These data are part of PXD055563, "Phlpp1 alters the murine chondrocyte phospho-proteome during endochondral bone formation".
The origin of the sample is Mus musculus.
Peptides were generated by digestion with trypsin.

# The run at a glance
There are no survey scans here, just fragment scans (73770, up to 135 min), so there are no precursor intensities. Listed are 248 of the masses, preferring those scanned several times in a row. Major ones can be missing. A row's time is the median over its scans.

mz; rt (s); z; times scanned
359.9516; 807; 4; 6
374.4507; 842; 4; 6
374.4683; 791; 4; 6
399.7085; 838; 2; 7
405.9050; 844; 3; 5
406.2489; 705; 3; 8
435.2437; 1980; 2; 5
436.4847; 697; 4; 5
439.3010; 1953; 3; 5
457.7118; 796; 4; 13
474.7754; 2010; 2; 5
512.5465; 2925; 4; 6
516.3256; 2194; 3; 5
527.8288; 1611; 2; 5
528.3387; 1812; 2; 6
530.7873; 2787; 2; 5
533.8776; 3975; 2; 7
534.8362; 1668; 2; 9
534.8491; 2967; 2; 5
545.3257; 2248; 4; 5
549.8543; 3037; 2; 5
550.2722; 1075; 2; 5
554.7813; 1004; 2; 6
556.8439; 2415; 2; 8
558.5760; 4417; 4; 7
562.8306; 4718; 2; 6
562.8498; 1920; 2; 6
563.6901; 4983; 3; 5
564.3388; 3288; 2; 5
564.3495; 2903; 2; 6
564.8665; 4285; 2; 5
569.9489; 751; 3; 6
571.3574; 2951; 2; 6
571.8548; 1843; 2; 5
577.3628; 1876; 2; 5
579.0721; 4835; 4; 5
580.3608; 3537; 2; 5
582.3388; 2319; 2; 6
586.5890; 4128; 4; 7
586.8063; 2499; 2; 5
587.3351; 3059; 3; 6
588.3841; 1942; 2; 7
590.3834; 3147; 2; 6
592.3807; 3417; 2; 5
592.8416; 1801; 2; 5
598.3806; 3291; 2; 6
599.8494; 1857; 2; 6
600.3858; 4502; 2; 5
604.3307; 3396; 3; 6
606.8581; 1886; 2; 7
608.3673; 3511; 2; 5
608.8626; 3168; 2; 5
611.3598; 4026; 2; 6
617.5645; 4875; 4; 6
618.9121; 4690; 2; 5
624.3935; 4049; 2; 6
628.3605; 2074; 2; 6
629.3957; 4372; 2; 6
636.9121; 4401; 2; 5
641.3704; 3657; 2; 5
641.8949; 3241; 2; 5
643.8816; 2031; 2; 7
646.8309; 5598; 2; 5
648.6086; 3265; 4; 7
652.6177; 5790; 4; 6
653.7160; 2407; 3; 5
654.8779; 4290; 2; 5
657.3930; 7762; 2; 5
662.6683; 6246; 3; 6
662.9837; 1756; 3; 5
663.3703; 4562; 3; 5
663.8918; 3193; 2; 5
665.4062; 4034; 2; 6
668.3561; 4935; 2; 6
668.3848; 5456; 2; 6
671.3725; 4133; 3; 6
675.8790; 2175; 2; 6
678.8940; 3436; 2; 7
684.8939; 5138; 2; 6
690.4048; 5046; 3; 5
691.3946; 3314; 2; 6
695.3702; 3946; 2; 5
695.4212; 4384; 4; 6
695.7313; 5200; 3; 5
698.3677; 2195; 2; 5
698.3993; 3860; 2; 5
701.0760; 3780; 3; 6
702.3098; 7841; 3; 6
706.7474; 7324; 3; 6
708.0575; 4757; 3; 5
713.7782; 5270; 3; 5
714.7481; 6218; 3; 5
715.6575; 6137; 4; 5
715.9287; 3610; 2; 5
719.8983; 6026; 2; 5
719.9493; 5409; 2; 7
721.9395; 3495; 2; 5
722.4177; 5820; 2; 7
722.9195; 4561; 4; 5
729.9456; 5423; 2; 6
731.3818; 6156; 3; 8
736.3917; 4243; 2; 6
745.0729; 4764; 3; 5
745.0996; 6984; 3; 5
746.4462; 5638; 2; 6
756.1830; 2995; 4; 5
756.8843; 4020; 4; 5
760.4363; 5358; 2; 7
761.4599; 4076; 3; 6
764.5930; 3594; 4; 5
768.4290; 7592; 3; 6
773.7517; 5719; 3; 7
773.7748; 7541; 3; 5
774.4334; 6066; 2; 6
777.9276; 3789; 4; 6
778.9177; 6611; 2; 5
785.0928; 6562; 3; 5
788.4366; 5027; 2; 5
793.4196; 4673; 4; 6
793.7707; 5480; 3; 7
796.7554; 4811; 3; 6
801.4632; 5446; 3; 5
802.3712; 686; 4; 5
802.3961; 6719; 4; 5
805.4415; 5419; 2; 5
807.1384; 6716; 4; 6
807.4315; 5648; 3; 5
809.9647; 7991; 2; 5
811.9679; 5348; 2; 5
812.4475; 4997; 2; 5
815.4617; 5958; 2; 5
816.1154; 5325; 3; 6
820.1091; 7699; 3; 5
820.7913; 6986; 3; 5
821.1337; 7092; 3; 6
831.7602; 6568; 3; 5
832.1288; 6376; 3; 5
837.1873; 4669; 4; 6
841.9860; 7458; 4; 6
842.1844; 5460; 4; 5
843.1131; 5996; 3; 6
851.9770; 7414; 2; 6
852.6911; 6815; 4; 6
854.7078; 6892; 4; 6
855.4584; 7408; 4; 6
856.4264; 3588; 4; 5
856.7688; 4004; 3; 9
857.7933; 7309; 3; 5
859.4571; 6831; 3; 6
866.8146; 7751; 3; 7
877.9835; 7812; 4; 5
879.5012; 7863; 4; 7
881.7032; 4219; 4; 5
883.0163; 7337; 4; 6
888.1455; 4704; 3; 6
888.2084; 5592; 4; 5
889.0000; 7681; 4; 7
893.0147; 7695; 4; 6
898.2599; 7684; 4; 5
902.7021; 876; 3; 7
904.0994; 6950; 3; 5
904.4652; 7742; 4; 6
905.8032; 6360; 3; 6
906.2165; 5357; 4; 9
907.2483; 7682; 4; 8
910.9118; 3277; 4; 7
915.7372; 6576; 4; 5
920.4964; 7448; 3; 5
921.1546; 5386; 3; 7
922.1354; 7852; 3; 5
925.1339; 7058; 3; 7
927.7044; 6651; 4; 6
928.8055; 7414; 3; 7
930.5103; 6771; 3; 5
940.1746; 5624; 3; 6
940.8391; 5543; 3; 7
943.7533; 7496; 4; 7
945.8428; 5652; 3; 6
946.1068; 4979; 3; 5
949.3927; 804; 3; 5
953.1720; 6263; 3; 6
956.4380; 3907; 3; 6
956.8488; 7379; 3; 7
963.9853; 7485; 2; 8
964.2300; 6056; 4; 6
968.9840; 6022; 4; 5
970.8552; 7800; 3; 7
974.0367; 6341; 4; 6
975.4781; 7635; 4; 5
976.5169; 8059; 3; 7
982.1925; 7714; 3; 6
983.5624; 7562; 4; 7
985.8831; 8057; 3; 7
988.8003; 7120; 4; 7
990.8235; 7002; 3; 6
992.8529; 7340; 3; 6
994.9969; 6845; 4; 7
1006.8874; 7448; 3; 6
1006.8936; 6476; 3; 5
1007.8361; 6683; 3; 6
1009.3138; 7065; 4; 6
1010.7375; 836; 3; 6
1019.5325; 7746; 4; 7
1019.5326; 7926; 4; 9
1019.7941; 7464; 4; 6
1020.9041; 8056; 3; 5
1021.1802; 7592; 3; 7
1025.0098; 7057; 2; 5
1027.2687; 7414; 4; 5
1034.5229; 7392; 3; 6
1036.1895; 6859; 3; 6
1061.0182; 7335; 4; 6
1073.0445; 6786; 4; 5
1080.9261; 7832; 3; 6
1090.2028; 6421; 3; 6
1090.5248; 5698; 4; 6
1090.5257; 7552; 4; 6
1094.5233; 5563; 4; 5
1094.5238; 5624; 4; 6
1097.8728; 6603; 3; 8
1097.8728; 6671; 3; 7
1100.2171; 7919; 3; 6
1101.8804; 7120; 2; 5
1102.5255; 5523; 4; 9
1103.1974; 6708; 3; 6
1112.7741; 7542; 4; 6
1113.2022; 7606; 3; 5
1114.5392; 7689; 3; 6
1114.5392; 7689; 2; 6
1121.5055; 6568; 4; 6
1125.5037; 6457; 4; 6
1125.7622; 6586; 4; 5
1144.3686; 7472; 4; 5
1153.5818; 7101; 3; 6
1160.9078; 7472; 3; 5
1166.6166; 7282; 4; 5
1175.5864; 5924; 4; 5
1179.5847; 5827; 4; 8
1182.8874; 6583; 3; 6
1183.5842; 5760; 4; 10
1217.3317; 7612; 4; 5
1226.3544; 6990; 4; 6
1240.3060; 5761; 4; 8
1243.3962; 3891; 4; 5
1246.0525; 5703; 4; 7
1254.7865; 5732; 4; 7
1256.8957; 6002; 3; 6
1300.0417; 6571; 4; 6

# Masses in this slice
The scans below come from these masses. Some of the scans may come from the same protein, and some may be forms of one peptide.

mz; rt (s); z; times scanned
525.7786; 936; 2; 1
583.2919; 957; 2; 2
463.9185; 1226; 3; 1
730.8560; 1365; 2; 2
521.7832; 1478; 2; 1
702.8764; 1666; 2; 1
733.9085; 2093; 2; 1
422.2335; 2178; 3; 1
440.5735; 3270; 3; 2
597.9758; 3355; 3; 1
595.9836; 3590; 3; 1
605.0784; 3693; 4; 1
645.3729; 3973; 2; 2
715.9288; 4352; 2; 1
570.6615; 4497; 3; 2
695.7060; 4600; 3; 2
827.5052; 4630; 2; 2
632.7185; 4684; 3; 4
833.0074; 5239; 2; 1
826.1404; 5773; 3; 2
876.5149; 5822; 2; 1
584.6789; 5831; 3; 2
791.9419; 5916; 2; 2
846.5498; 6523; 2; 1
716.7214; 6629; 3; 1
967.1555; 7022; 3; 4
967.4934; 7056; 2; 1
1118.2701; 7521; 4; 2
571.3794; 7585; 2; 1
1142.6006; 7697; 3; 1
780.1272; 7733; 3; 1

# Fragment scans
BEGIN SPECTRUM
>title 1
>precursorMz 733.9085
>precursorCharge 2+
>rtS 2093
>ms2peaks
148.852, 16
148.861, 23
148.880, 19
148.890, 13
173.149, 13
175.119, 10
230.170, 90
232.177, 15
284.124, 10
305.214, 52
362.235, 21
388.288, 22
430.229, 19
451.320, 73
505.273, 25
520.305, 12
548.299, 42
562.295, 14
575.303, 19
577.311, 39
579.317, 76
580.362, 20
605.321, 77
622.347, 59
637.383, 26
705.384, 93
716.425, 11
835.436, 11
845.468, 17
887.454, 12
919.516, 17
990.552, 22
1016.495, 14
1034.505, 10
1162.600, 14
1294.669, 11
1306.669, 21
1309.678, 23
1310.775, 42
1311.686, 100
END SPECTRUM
Fragment annotation: 451.320 y1, 580.362 y2, 637.383 y3, 919.516 y6, 990.552 y7, 362.235 b1, 548.299 b3, 605.321 b4, 887.454 b7, 1016.495 b8, 716.425 y4-H2O, 845.468 y5-NH3, 520.305 a3, 284.124 internal-PGE, 305.214 cleaved tag
Rank 1: [+304.2071]-GDAGQPGEK[+304.2071]
Confidence: 99%
From: Collagen alpha-1(III) chain (Col3a1, P08121)

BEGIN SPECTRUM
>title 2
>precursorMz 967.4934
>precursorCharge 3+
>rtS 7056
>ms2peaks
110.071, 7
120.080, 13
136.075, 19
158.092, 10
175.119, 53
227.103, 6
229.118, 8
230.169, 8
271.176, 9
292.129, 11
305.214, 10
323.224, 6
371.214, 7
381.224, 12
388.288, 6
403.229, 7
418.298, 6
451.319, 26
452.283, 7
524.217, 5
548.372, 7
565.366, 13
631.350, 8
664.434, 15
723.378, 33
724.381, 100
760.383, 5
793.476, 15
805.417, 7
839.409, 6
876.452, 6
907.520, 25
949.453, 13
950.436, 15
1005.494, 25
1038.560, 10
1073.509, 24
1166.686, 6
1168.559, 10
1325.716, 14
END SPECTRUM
Fragment annotation: 175.119 y1, 403.229 y3, 760.383 y6, 1073.509 y9, 452.283 b1, 565.366 b2, 664.434 b3, 793.476 b4, 907.520 b5, 1038.560 b6, 158.092 y1-NH3, 120.080 imm F, 305.214 cleaved tag
Rank 1: [+304.2071]-FLVENMLANQQSFPSEEIDLDR as its M+1 isotope
Confidence: 85%
Alternative assignments: another sequence or form, 15%
From: Ras-related protein Rab-32 (Rab32, Q9CZE3)

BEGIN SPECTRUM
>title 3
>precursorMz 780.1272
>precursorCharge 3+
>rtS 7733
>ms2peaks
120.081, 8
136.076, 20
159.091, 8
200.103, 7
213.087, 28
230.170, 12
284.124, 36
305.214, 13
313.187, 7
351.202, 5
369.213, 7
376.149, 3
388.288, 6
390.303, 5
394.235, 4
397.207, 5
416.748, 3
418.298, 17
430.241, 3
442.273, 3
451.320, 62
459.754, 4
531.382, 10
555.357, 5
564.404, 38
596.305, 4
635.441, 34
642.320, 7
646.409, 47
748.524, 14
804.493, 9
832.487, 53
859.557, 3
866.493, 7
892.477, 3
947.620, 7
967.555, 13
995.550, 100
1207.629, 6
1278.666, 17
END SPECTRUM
Fragment annotation: 451.320 y1, 564.404 y2, 635.441 y3, 748.524 y4, 947.620 y6, 418.298 b1, 531.382 b2, 646.409 b3, 832.487 b4, 995.550 b5, 1207.629 b7, 1278.666 b8, 859.557 y5-NH3, 390.303 a1, 804.493 a4, 967.555 a5, 200.103 internal-AQ, 213.087 internal-PD, 284.124 internal-PDA, 313.187 internal-IAQ, 376.149 internal-YPD, 397.207 internal-PDAI, 596.305 internal-PDAIAQ, 136.076 imm Y, 159.091 imm W, 305.214 cleaved tag
Rank 1: [+304.2071]-IIDWYPDAIAQLALK[+304.2071]
Confidence: 99%
From: Putative gag-pol protein (gag-pol, A0A346I7J8)

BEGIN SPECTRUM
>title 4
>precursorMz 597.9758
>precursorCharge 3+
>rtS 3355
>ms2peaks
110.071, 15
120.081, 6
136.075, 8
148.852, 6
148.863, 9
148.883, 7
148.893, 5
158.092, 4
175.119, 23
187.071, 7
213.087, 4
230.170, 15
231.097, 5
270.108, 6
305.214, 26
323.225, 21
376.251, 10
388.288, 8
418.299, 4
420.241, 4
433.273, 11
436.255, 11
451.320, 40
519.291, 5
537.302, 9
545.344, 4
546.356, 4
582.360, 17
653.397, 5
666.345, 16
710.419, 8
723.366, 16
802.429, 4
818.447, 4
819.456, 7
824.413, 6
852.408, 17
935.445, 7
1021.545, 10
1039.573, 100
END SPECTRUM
Fragment annotation: 451.320 y1, 582.360 y2, 653.397 y3, 710.419 y4, 436.255 b1, 537.302 b2, 666.345 b3, 723.366 b4, 852.408 b5, 519.291 b2-H2O, 935.445 b6-H2O, 824.413 a5, 305.214 cleaved tag
Rank 1: [+304.2071]-MTEGETEGAMK[+304.2071]
Confidence: 99%
From: Optineurin (Optn, Q8K3K8)

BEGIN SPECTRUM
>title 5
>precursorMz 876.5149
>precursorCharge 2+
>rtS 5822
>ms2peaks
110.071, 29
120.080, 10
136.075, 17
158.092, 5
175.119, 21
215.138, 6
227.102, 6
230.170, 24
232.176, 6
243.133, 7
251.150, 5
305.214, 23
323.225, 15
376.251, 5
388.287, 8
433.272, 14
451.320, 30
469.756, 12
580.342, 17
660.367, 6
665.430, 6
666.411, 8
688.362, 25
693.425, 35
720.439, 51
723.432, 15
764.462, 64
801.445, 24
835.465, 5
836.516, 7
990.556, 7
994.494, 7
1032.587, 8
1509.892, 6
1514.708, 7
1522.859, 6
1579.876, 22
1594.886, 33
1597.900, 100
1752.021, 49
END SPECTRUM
Fragment annotation: 175.119 y1, 720.439 y6, 835.465 y7, 1509.892 y10, 243.133 b2, 1032.587 b6, 158.092 y1-NH3, 215.138 a2, 1752.021 precursor, 120.080 imm F, 305.214 cleaved tag
Rank 1: IEEIK[+304.2071]DFLLTAR
Confidence: 80%
Alternative assignments: another sequence or form, 20%
From: Large ribosomal subunit protein eL38 (Rpl38, Q9JJI8), if the peptide is right

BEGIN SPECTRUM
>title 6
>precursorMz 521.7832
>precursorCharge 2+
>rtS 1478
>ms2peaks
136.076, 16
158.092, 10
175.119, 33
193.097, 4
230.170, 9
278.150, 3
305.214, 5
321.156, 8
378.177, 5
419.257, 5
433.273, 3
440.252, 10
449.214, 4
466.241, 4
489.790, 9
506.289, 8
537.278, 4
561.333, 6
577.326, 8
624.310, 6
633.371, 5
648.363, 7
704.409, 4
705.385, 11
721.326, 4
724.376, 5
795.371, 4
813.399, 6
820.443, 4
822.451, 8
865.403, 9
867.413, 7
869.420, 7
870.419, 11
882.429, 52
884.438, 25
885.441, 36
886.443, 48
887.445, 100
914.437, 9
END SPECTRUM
Fragment annotation: 175.119 y1, 466.241 y4, 537.278 y5, 624.310 y6, 419.257 b1, 506.289 b2, 577.326 b3, 648.363 b4, 705.385 b5, 158.092 y1-NH3, 321.156 y2-NH3, 378.177 y3-NH3, 449.214 y4-NH3, 136.076 imm Y, 305.214 cleaved tag
Rank 1: [+304.2071]-NSAAGYR
Confidence: 99%
From: Leucyl-cystinyl aminopeptidase (Lnpep, Q8C129)

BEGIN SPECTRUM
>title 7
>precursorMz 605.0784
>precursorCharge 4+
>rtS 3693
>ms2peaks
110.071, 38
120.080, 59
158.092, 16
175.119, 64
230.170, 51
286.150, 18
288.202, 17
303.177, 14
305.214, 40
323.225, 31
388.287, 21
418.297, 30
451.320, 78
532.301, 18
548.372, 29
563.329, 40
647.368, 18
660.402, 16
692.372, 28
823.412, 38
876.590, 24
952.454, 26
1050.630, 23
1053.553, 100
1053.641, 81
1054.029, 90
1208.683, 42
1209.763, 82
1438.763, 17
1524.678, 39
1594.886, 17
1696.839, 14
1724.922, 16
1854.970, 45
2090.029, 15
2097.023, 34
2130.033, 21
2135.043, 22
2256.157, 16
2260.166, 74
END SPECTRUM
Fragment annotation: 175.119 y1, 303.177 y2, 563.329 y4, 692.372 y5, 823.412 y6, 952.454 y7, 1524.678 y12, 1594.886 b8, 532.301 b8^3, 1854.970 b10, 158.092 y1-NH3, 286.150 y2-NH3, 876.590 b2-NH3, 120.080 imm F, 305.214 cleaved tag
Rank 1: [+304.2071]-RK[+304.2071]PMSQEEMEFIQR
Confidence: 99%
From: Alpha-ketoglutarate dehydrogenase component 4 (Kgd4, Q9CQX8)

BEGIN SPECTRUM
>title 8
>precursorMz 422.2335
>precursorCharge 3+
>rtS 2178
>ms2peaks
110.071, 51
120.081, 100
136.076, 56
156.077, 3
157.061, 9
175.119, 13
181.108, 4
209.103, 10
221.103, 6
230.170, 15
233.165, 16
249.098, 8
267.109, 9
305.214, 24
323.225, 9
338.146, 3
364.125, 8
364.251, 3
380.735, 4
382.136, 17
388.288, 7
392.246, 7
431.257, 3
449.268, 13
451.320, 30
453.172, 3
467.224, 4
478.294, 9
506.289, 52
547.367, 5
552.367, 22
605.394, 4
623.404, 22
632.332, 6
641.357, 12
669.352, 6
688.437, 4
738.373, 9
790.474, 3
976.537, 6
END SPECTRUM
Fragment annotation: nothing assigned
Rank 1: no reliable match

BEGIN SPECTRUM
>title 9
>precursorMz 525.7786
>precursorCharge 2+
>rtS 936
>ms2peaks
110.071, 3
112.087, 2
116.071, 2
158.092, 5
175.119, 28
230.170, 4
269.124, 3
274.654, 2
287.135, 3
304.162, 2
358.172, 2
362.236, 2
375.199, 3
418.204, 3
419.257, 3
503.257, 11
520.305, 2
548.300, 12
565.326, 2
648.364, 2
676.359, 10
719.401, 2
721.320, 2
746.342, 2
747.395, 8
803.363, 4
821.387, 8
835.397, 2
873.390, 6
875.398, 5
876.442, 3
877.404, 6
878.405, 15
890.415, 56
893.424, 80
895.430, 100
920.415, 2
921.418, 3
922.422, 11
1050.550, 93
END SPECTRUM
Fragment annotation: 175.119 y1, 304.162 y2, 375.199 y3, 503.257 y4, 362.236 b1, 419.257 b2, 548.300 b3, 676.359 b4, 747.395 b5, 876.442 b6, 158.092 y1-NH3, 287.135 y2-NH3, 358.172 y3-NH3, 520.305 a3, 648.364 a4, 719.401 a5, 1050.550 precursor, 112.087 imm R-NH3
Rank 1: [+304.2071]-GGEQAER
Confidence: 99%
From: Ketosamine-3-kinase (Fn3krp, Q8K274)

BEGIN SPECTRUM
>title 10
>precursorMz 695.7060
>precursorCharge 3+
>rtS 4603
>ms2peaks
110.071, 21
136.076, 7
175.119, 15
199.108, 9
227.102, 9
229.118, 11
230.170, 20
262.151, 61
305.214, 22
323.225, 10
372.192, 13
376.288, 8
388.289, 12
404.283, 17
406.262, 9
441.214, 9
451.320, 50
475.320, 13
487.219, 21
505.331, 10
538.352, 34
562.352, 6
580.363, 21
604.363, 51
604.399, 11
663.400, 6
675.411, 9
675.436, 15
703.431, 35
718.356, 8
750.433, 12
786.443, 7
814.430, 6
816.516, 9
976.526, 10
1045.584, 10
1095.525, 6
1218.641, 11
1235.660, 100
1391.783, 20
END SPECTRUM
Fragment annotation: 451.320 y1, 580.363 y2, 814.430 y4, 404.283 b1, 475.320 b2, 604.363 b3, 703.431 b4, 816.516 b5, 1045.584 b7, 562.352 y2-H2O, 663.400 y3-CH4SO, 750.433 y4-CH4SO, 976.526 y6-CH4SO, 376.288 a1, 675.436 a4, 305.214 cleaved tag
Rank 1: [+304.2071]-VAEVLNDPESM[+15.9949]EK[+304.2071]
Confidence: 99%
From: Kinesin light chain 1 (Klc1, O88447)

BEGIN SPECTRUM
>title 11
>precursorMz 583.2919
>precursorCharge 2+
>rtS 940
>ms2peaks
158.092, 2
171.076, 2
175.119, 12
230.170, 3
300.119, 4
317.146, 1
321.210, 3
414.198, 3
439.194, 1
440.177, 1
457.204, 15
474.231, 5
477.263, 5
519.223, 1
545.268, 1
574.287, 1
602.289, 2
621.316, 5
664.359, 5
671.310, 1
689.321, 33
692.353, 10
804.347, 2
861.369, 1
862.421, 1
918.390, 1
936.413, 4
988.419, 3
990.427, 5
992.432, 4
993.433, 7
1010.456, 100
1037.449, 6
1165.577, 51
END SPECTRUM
Fragment annotation: 175.119 y1, 474.231 y4, 545.268 y5, 602.289 y6, 689.321 y7, 804.347 y8, 477.263 b2, 621.316 b4, 692.353 b5, 862.421 b7, 158.092 y1-NH3, 457.204 y4-NH3, 671.310 y7-H2O, 664.359 a5, 574.287 precursor-H2O^2, 1165.577 precursor, 300.119 internal-P[+15.9949]GE
Rank 1: [+304.2071]-GDSGAP[+15.9949]GER
Confidence: 75%
Alternative assignments: another sequence or form, 25%
From: Collagen alpha-1(III) chain (Col3a1, P08121), if the peptide is right

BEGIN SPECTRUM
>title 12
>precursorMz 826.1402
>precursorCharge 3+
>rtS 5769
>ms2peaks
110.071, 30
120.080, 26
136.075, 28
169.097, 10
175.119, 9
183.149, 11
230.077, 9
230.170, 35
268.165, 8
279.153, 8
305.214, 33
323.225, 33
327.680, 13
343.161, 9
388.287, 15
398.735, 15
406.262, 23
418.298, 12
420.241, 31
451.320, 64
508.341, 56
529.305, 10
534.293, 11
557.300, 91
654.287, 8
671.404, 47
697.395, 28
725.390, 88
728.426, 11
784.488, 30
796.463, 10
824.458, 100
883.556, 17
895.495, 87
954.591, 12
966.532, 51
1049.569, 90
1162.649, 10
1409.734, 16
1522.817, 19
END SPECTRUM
Fragment annotation: 451.320 y1, 508.341 y2, 671.404 y3, 784.488 y4, 883.556 y5, 954.591 y6, 420.241 b1, 557.300 b2, 279.153 b2^2, 327.680 b3^2, 725.390 b4, 824.458 b5, 895.495 b6, 966.532 b7, 534.293 b8^2, 1409.734 b11, 1522.817 b12, 1049.569 b8-H2O, 1162.649 b9-H2O, 529.305 a2, 697.395 a4, 796.463 a5, 169.097 internal-PA, 230.077 internal-NN[+0.9840], 268.165 internal-PAV, 343.161 internal-LNN[+0.9840], 110.071 imm H, 136.075 imm Y, 305.214 cleaved tag
Rank 1: [+304.2071]-DHPAVAATLNN[+0.9840]LAVLYGK[+304.2071]
Confidence: 60%
Alternative assignments: [+304.2071]-DHPAVAATLN[+0.9840]NLAVLYGK[+304.2071], 35%
The fragments leave the site open.
From: Kinesin light chain 1 (Klc1, O88447) (or a close relative)

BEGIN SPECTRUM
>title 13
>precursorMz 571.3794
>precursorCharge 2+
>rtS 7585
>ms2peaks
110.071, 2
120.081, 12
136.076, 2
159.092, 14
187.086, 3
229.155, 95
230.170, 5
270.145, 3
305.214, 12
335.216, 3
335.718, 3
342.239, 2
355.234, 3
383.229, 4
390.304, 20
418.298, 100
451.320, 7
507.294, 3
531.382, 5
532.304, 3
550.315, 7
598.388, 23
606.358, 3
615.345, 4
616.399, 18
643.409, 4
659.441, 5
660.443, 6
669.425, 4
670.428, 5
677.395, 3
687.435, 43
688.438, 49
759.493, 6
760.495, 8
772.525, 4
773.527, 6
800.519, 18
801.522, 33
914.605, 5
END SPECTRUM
Fragment annotation: 229.155 y2, 342.239 y3, 418.298 b1, 616.399 b3, 687.435 b4, 800.519 b5, 598.388 b3-H2O, 669.425 b4-H2O, 390.304 a1, 659.441 a4, 772.525 a5, 270.145 internal-PTA, 383.229 internal-PTAI, 305.214 cleaved tag
Rank 1: [+304.2071]-LPTAIIPL
Confidence: 98%
From: Leucyl-cystinyl aminopeptidase (Lnpep, Q8C129)

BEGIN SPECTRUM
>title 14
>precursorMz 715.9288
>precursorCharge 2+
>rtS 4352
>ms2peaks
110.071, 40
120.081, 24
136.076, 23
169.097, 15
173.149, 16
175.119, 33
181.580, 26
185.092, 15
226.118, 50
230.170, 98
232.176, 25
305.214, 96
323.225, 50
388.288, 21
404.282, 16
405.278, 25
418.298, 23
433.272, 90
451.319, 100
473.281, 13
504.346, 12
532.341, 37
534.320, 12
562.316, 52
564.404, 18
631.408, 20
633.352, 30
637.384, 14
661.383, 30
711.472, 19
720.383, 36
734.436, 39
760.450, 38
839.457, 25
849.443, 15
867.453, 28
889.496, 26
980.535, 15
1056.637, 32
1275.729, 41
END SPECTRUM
Fragment annotation: 451.319 y1, 564.404 y2, 711.472 y3, 433.272 b1, 562.316 b2, 633.352 b3, 720.383 b4, 867.453 b5, 980.535 b6, 849.443 b5-H2O, 405.278 a1, 534.320 a2, 839.457 a5, 120.081 imm F, 305.214 cleaved tag
Rank 1: [+304.2071]-QEASFLK[+304.2071]
Confidence: 99%
From: Conserved oligomeric Golgi complex subunit 7 (Cog7, Q3UM29)

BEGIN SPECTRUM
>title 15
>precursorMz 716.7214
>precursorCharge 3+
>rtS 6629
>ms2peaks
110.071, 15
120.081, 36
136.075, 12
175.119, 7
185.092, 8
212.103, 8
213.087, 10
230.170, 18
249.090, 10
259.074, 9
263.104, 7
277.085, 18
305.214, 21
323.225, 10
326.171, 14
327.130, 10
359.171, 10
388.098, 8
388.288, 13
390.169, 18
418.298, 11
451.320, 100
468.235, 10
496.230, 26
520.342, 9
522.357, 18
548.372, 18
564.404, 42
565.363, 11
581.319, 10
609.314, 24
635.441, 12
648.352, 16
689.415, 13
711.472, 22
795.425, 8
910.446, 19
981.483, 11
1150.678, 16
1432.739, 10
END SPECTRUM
Fragment annotation: 451.320 y1, 565.363 y2, 648.352 b3, 795.425 b4, 910.446 b5, 981.483 b6, 120.081 imm F, 305.214 cleaved tag
Rank 1: [+304.2071]-DDLFDALTTSSLNK[+304.2071]
Confidence: 70%
Alternative assignments: another sequence or form, 30%
From: DNA topoisomerase I, mitochondrial (Top1mt, Q8R4U6), if the peptide is right

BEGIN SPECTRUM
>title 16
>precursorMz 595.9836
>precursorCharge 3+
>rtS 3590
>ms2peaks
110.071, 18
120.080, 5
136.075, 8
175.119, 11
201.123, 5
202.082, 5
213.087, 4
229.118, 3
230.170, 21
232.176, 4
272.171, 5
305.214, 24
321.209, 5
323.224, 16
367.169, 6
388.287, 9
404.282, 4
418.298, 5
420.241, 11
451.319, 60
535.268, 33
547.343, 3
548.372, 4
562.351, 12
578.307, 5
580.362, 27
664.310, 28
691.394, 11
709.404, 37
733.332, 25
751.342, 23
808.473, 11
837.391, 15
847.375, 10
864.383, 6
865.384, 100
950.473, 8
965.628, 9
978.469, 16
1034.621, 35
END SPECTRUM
Fragment annotation: 451.319 y1, 580.362 y2, 709.404 y3, 808.473 y4, 420.241 b1, 535.268 b2, 664.310 b3, 751.342 b4, 865.384 b5, 978.469 b6, 562.351 y2-H2O, 691.394 y3-H2O, 733.332 b4-H2O, 847.375 b5-H2O, 837.391 a5, 950.473 a6, 201.123 internal-VE-CO, 202.082 internal-SN, 229.118 internal-VE, 305.214 cleaved tag
Rank 1: [+304.2071]-DDESNLVEEK[+304.2071]
Confidence: 99%
From: Kinesin light chain 1 (Klc1, O88447)

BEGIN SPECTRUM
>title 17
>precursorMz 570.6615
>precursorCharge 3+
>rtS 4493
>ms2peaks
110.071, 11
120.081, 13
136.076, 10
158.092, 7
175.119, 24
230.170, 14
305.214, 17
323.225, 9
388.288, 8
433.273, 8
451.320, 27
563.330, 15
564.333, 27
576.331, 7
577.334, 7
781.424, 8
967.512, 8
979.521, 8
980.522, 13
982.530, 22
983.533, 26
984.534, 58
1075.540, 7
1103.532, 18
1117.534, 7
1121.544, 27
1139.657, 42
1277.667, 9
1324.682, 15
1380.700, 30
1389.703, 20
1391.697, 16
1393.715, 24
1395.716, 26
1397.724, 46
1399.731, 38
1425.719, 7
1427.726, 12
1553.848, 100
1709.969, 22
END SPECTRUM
Fragment annotation: 175.119 y1, 433.273 b1, 576.331 b8^2, 158.092 y1-NH3, 110.071 imm H, 120.081 imm F, 305.214 cleaved tag
Rank 1: [+304.2071]-QPAPPREAHFVR as its M+1 isotope
Confidence: 20%
Alternative assignments: [+304.2071]-TAAYVNAIEK[+304.2071], carrying a sodium ion in place of a proton (+21.982 Da) at an undetermined site, 20%; another sequence or form, 60%
Different peptides fit this precursor.

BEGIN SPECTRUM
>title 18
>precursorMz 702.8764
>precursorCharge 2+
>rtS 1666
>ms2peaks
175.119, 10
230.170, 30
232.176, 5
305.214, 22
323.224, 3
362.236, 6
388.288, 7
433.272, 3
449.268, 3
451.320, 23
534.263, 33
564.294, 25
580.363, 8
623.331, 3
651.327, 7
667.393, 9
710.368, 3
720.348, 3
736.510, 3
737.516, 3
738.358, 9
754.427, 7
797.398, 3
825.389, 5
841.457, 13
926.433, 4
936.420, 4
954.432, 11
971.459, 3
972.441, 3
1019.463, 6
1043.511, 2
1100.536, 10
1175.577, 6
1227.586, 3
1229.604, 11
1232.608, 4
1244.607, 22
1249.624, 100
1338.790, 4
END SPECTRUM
Fragment annotation: 451.320 y1, 580.363 y2, 667.393 y3, 754.427 y4, 841.457 y5, 1043.511 y7, 362.236 b1, 449.268 b2, 564.294 b3, 651.327 b4, 738.358 b5, 825.389 b6, 954.432 b7, 720.348 b5-H2O, 936.420 b7-H2O, 623.331 a4, 710.368 a5, 797.398 a6, 926.433 a7, 305.214 cleaved tag
Rank 1: [+304.2071]-GSDSSSEK[+304.2071]
Confidence: 99%
From: Protein Aster-A (Gramd1a, Q8VEF1)

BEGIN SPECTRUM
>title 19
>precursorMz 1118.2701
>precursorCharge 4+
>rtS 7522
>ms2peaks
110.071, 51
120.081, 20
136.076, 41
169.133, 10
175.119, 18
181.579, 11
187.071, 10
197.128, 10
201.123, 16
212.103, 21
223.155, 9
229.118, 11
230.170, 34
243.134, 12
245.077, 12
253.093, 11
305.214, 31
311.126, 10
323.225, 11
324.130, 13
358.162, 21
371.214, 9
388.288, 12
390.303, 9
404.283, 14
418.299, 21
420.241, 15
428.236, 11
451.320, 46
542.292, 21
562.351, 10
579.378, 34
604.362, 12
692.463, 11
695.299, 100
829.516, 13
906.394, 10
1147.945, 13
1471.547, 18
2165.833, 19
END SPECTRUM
Fragment annotation: nothing assigned
Rank 1: unassigned

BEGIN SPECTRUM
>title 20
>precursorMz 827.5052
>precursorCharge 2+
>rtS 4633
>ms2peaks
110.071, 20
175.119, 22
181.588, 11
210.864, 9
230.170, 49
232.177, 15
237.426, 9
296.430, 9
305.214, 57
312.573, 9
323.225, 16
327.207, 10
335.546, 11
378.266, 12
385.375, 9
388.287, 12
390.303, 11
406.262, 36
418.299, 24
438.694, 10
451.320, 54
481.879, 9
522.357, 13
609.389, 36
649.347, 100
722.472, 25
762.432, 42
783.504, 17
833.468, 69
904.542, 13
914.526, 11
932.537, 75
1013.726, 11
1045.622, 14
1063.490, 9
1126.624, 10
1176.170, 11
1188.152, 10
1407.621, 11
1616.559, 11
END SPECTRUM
Fragment annotation: 451.320 y1, 522.357 y2, 609.389 y3, 722.472 y4, 406.262 b1, 649.347 b3, 762.432 b4, 833.468 b5, 932.537 b6, 1045.622 b7, 914.526 b6-H2O, 378.266 a1, 904.542 a6, 305.214 cleaved tag
Rank 1: [+304.2071]-TQDIAVISAK[+304.2071]
Confidence: 99%
From: Conserved oligomeric Golgi complex subunit 7 (Cog7, Q3UM29)

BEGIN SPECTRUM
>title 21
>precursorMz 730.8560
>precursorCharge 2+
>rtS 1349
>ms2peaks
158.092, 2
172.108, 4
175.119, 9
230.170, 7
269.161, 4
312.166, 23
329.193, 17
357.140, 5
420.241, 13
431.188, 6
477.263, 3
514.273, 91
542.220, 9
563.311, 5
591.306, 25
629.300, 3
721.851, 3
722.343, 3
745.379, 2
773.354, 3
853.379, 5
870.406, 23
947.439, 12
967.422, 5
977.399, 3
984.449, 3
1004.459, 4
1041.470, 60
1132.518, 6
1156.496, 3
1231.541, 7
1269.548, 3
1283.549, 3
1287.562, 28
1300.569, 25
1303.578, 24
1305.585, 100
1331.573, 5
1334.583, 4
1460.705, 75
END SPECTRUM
Fragment annotation: 175.119 y1, 329.193 y3, 514.273 y5, 629.300 y6, 773.354 y8, 870.406 y9, 984.449 y10, 1041.470 y11, 420.241 b1, 477.263 b2, 591.306 b3, 745.379 b5, 947.439 b7, 1004.459 b8, 1132.518 b9, 158.092 y1-NH3, 312.166 y3-NH3, 853.379 y9-NH3, 967.422 y10-NH3, 563.311 a3, 721.851 precursor-H2O^2, 722.343 precursor-NH3^2, 1460.705 precursor, 357.140 internal-PGSD, 542.220 internal-PGSDGQ
Rank 1: [+304.2071]-DGNPGSDGQPGR
Confidence: 99%
From: Collagen alpha-1(III) chain (Col3a1, P08121)

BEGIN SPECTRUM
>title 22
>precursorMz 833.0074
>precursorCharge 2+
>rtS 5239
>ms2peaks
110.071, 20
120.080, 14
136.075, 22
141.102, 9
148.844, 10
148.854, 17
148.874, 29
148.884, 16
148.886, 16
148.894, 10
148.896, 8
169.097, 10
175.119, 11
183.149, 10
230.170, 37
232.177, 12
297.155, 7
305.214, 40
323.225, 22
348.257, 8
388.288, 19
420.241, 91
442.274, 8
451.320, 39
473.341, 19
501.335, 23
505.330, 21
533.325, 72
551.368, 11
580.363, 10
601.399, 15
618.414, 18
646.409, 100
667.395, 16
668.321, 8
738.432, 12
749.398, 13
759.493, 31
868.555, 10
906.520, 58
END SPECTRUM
Fragment annotation: 451.320 y1, 580.363 y2, 667.395 y3, 738.432 y4, 906.520 y6, 420.241 b1, 533.325 b2, 646.409 b3, 759.493 b4, 505.330 a2, 618.414 a3, 141.102 internal-PA-CO, 169.097 internal-PA, 305.214 cleaved tag
Rank 1: [+304.2071]-DILIPAASEK[+304.2071]
Confidence: 99%
From: Glutamate dehydrogenase 1, mitochondrial (Glud1, P26443)

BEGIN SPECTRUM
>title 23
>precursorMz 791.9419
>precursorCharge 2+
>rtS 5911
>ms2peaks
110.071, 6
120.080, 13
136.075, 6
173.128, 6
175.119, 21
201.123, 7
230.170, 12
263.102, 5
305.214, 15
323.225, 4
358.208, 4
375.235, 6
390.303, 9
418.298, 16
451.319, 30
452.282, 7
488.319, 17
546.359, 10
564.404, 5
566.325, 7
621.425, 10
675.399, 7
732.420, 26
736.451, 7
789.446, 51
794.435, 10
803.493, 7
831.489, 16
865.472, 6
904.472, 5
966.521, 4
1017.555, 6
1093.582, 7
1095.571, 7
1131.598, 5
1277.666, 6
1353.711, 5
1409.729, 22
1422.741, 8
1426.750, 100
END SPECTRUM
Fragment annotation: 175.119 y1, 375.235 y3, 488.319 y4, 789.446 y7, 904.472 y8, 1017.555 y9, 1131.598 y10, 452.282 b1, 566.325 b2, 794.435 b4, 865.472 b5, 966.521 b6, 1095.571 b7, 358.208 y3-NH3, 1277.666 b9-H2O, 120.080 imm F, 305.214 cleaved tag
Rank 1: [+304.2071]-FNLDATELSIR
Confidence: 99%
From: Syntaxin-6 (Stx6, Q9JKK1)

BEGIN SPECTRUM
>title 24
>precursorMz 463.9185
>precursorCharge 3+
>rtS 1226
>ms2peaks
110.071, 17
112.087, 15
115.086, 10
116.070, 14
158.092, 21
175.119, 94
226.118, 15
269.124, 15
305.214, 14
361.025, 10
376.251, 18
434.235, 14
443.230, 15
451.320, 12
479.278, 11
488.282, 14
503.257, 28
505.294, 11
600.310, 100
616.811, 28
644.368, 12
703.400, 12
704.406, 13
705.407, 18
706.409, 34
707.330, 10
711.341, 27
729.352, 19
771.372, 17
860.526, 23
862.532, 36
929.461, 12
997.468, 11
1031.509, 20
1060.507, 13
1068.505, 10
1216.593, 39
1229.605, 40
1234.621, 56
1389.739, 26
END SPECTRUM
Fragment annotation: 175.119 y1, 503.257 y5, 600.310 y6, 729.352 y7, 443.230 y8^2, 376.251 b1, 505.294 b2, 158.092 y1-NH3, 711.341 y7-H2O, 997.468 y9-NH3, 644.368 b3-NH3, 1389.739 precursor, 226.118 internal-PGA, 112.087 imm R-NH3, 305.214 cleaved tag
Rank 1: [+304.2071]-AEREPGAAER
Confidence: 99%
From: Sine oculis-binding protein homolog (Sobp, Q0P5V2)

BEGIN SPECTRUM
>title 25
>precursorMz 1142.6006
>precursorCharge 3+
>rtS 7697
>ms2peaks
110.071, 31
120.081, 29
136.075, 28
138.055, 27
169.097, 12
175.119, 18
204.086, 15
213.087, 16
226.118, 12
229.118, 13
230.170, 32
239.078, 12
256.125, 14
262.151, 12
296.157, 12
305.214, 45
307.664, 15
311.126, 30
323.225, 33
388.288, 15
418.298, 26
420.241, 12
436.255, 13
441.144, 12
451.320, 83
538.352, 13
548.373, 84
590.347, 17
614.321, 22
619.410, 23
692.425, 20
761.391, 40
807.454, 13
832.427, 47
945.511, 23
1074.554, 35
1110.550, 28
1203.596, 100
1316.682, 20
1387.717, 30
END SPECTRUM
Fragment annotation: 451.320 y1, 548.373 y2, 619.410 y3, 420.241 b1, 614.321 b3, 307.664 b3^2, 761.391 b4, 832.427 b5, 945.511 b6, 1074.554 b7, 1203.596 b8, 1316.682 b9, 1387.717 b10, 169.097 internal-AP, 229.118 internal-EV, 110.071 imm H, 120.081 imm F, 136.075 imm Y, 305.214 cleaved tag
Rank 1: [+304.2071]-DGHFALEELAQ[+0.9840]AGYEVVGLDWTVAPK[+304.2071] as its M+1 isotope
Confidence: 75%
Alternative assignments: [+304.2071]-DGHFALEELAQAGYEVVGLDWTVAPK[+304.2071] as its M+2 isotope, 10%
The extra dalton could be deamidation or an isotope peak.
From: Uroporphyrinogen decarboxylase (Urod, P70697)

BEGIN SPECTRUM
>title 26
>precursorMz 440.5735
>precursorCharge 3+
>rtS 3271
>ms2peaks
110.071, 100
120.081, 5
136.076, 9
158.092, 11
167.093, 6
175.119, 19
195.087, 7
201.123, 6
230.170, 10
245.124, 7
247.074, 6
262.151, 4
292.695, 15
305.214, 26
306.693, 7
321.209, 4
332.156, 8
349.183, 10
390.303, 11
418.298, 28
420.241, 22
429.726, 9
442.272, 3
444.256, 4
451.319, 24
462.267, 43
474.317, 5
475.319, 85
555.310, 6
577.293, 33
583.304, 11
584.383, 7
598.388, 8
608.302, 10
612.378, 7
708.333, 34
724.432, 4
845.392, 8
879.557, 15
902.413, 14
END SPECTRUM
Fragment annotation: 175.119 y1, 262.151 y2, 349.183 y3, 462.267 y4, 577.293 y5, 708.333 y6, 845.392 y7, 902.413 y8, 418.298 b1, 475.319 b2, 612.378 b3, 306.693 b3^2, 429.726 b5^2, 158.092 y1-NH3, 245.124 y2-NH3, 332.156 y3-NH3, 444.256 y4-H2O, 390.303 a1, 584.383 a3, 167.093 internal-GH-CO, 195.087 internal-GH, 201.123 internal-LS, 247.074 internal-MD, 110.071 imm H, 305.214 cleaved tag
Rank 1: [+304.2071]-LGHMDLSSR
Confidence: 99%
From: Leucyl-cystinyl aminopeptidase (Lnpep, Q8C129)

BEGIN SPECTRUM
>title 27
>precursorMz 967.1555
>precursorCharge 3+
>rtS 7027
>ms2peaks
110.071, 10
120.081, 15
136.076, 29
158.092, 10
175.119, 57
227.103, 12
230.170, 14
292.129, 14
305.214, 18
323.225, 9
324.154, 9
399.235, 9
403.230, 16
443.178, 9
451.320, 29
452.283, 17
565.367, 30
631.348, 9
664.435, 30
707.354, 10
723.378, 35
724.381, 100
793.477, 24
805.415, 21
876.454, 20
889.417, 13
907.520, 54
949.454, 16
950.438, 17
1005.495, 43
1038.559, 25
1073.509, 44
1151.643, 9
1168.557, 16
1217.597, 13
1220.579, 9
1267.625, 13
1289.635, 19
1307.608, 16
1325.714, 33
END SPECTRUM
Fragment annotation: 175.119 y1, 403.230 y3, 889.417 y7, 1073.509 y9, 1220.579 y10, 1307.608 y11, 452.283 b1, 565.367 b2, 664.435 b3, 793.477 b4, 907.520 b5, 1038.559 b6, 1151.643 b7, 158.092 y1-NH3, 443.178 internal-PSEE, 120.081 imm F, 305.214 cleaved tag
Rank 1: [+304.2071]-FLVENMLANQQSFPSEEIDLDR
Confidence: 99%
From: Ras-related protein Rab-32 (Rab32, Q9CZE3)

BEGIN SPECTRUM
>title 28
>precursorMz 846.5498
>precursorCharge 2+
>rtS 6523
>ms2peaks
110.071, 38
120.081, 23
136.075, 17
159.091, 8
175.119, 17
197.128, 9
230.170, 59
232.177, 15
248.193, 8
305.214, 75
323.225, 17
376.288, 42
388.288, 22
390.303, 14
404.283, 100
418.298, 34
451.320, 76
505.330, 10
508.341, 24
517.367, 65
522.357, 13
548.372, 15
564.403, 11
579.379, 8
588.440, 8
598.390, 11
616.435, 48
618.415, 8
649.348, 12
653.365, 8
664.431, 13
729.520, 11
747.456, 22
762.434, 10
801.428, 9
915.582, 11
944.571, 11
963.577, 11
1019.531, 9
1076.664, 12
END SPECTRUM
Fragment annotation: 451.320 y1, 508.341 y2, 664.431 y4, 963.577 y7, 1076.664 y8, 404.283 b1, 517.367 b2, 616.435 b3, 729.520 b4, 915.582 b6, 376.288 a1, 588.440 a3, 305.214 cleaved tag
Rank 1: [+304.2071]-VLVIGELGVGK[+304.2071]
Confidence: 99%
From: Ras-related protein Rab-32 (Rab32, Q9CZE3)

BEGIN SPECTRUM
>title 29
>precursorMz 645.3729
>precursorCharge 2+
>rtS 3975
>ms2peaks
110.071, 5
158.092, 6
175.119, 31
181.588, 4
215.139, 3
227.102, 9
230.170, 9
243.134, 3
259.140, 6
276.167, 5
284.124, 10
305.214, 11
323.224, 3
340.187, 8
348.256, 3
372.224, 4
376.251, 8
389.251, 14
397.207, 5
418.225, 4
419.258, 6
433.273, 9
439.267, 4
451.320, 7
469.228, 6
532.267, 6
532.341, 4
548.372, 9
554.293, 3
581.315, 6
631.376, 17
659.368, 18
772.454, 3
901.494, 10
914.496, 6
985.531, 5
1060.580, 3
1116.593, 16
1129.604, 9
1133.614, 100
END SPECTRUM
Fragment annotation: 175.119 y1, 276.167 y2, 389.251 y3, 631.376 y5, 914.496 y8, 376.251 b1, 433.273 b2, 659.368 b4, 772.454 b5, 901.494 b6, 158.092 y1-NH3, 259.140 y2-NH3, 372.224 y3-NH3, 348.256 a1, 284.124 internal-GPE, 340.187 internal-PEL, 397.207 internal-GPEL, 469.228 internal-PELE, 305.214 cleaved tag
Rank 1: [+304.2071]-AGPELELTR
Confidence: 99%
From: Conserved oligomeric Golgi complex subunit 7 (Cog7, Q3UM29)

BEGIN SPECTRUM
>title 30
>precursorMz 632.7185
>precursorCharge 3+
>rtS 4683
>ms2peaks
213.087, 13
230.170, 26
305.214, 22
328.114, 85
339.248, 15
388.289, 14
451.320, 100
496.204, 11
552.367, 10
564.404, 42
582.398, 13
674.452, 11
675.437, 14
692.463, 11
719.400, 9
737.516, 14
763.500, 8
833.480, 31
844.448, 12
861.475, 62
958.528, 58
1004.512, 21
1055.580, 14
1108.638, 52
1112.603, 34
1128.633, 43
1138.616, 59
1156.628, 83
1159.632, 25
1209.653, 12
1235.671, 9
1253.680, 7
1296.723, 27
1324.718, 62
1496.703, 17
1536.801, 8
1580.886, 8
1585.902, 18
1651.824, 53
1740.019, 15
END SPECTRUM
Fragment annotation: 451.320 y1, 552.367 y2, 1159.632 y7, 737.516 b1, 305.214 cleaved tag
Rank 1: [+304.2071]-K[+304.2071]PESFFTK[+304.2071]
Confidence: 90%
From: SUMO-activating enzyme subunit 1 (Sae1, Q9R1T2)

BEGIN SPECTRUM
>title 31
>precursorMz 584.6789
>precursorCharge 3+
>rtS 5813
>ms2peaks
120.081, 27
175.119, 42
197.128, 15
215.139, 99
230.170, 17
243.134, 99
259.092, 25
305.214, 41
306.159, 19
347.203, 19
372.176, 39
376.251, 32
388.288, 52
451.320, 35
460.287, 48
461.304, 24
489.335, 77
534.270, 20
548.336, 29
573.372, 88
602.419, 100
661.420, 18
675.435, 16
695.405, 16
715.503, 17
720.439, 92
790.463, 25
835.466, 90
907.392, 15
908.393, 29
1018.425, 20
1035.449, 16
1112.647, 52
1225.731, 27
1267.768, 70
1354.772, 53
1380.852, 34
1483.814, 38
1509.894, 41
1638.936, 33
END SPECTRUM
Fragment annotation: 175.119 y1, 347.203 y3, 460.287 y4, 573.372 y5, 720.439 y6, 835.466 y7, 1267.768 y8, 1380.852 y9, 1509.894 y10, 1638.936 y11, 243.134 b2, 372.176 b3, 215.139 a2, 259.092 internal-EE, 548.336 internal-K[+304.2071]D, 661.420 internal-IK[+304.2071]D, 675.435 internal-EIK[+304.2071], 695.405 internal-K[+304.2071]DF, 790.463 internal-EIK[+304.2071]D, 120.081 imm F, 305.214 cleaved tag
Rank 1: IEEIK[+304.2071]DFLLTAR
Confidence: 99%
From: Large ribosomal subunit protein eL38 (Rpl38, Q9JJI8)

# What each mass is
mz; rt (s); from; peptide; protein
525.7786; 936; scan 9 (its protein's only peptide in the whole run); [+304.2071]-GGEQAER; Fn3krp (rests on one peptide)
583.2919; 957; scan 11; [+304.2071]-GDSGAP[+15.9949]GER (uncertain); Col3a1, if the peptide is right
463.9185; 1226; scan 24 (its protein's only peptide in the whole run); [+304.2071]-AEREPGAAER; Sobp (rests on one peptide)
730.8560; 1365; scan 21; [+304.2071]-DGNPGSDGQPGR; Col3a1
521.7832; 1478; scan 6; [+304.2071]-NSAAGYR; Lnpep
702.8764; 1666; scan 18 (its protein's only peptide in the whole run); [+304.2071]-GSDSSSEK[+304.2071]; Gramd1a (rests on one peptide)
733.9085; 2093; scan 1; [+304.2071]-GDAGQPGEK[+304.2071]; Col3a1
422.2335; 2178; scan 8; unlabelled; -
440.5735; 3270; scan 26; [+304.2071]-LGHMDLSSR; Lnpep
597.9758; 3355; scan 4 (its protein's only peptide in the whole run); [+304.2071]-MTEGETEGAMK[+304.2071]; Optn (rests on one peptide)
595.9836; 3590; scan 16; [+304.2071]-DDESNLVEEK[+304.2071]; Klc1
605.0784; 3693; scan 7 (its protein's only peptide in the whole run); [+304.2071]-RK[+304.2071]PMSQEEMEFIQR; Kgd4 (rests on one peptide)
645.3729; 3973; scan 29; [+304.2071]-AGPELELTR; Cog7
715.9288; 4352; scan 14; [+304.2071]-QEASFLK[+304.2071]; Cog7
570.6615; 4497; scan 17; [+304.2071]-QPAPPREAHFVR as its M+1 isotope (only a guess); -
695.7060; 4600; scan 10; [+304.2071]-VAEVLNDPESM[+15.9949]EK[+304.2071]; Klc1
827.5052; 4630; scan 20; [+304.2071]-TQDIAVISAK[+304.2071]; Cog7
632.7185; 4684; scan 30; [+304.2071]-K[+304.2071]PESFFTK[+304.2071]; Sae1
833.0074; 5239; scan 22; [+304.2071]-DILIPAASEK[+304.2071]; Glud1
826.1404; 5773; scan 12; [+304.2071]-DHPAVAATLNN[+0.9840]LAVLYGK[+304.2071] (site uncertain); Klc1 (or a close relative)
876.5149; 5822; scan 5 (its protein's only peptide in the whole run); IEEIK[+304.2071]DFLLTAR (uncertain); Rpl38, if the peptide is right (rests on one peptide)
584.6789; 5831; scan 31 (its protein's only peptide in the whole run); IEEIK[+304.2071]DFLLTAR; Rpl38 (rests on one peptide)
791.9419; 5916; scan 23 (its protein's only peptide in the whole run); [+304.2071]-FNLDATELSIR; Stx6 (rests on one peptide)
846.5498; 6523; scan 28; [+304.2071]-VLVIGELGVGK[+304.2071]; Rab32
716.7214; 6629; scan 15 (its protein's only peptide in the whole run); [+304.2071]-DDLFDALTTSSLNK[+304.2071] (uncertain); Top1mt, if the peptide is right (rests on one peptide)
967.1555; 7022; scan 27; [+304.2071]-FLVENMLANQQSFPSEEIDLDR; Rab32
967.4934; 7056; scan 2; [+304.2071]-FLVENMLANQQSFPSEEIDLDR as its M+1 isotope; Rab32
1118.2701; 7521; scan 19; unlabelled; -
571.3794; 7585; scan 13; [+304.2071]-LPTAIIPL; Lnpep
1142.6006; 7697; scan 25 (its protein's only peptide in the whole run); [+304.2071]-DGHFALEELAQ[+0.9840]AGYEVVGLDWTVAPK[+304.2071] as its M+1 isotope (uncertain); Urod (rests on one peptide)
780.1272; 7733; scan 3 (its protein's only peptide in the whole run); [+304.2071]-IIDWYPDAIAQLALK[+304.2071]; gag-pol (rests on one peptide)

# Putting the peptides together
- Scans 1 and 21: 2 peptides of Collagen alpha-1(III) chain (Col3a1, P08121). These scans cover residues 923-931 and 1012-1023 of its 1464 residues. Scan 11 may belong here too.
- Scans 2, 27 and 28: 2 peptides of Ras-related protein Rab-32 (Rab32, Q9CZE3). These scans cover residues 26-36 and 185-206 of its 223 residues.
- Scans 6, 13 and 26: 3 peptides of Leucyl-cystinyl aminopeptidase (Lnpep, Q8C129). These scans cover residues 90-96, 168-175 and 782-790 of its 1025 residues.
- Scans 10, 12 and 16: 3 peptides of Kinesin light chain 1 (Klc1, O88447). These scans cover residues 59-68, 290-307 and 505-517 of its 541 residues. 1 of the peptides could also come from a close relative.
- Scans 14, 20 and 29: 3 peptides of Conserved oligomeric Golgi complex subunit 7 (Cog7, Q3UM29). These scans cover residues 78-84, 144-153 and 305-313 of its 770 residues.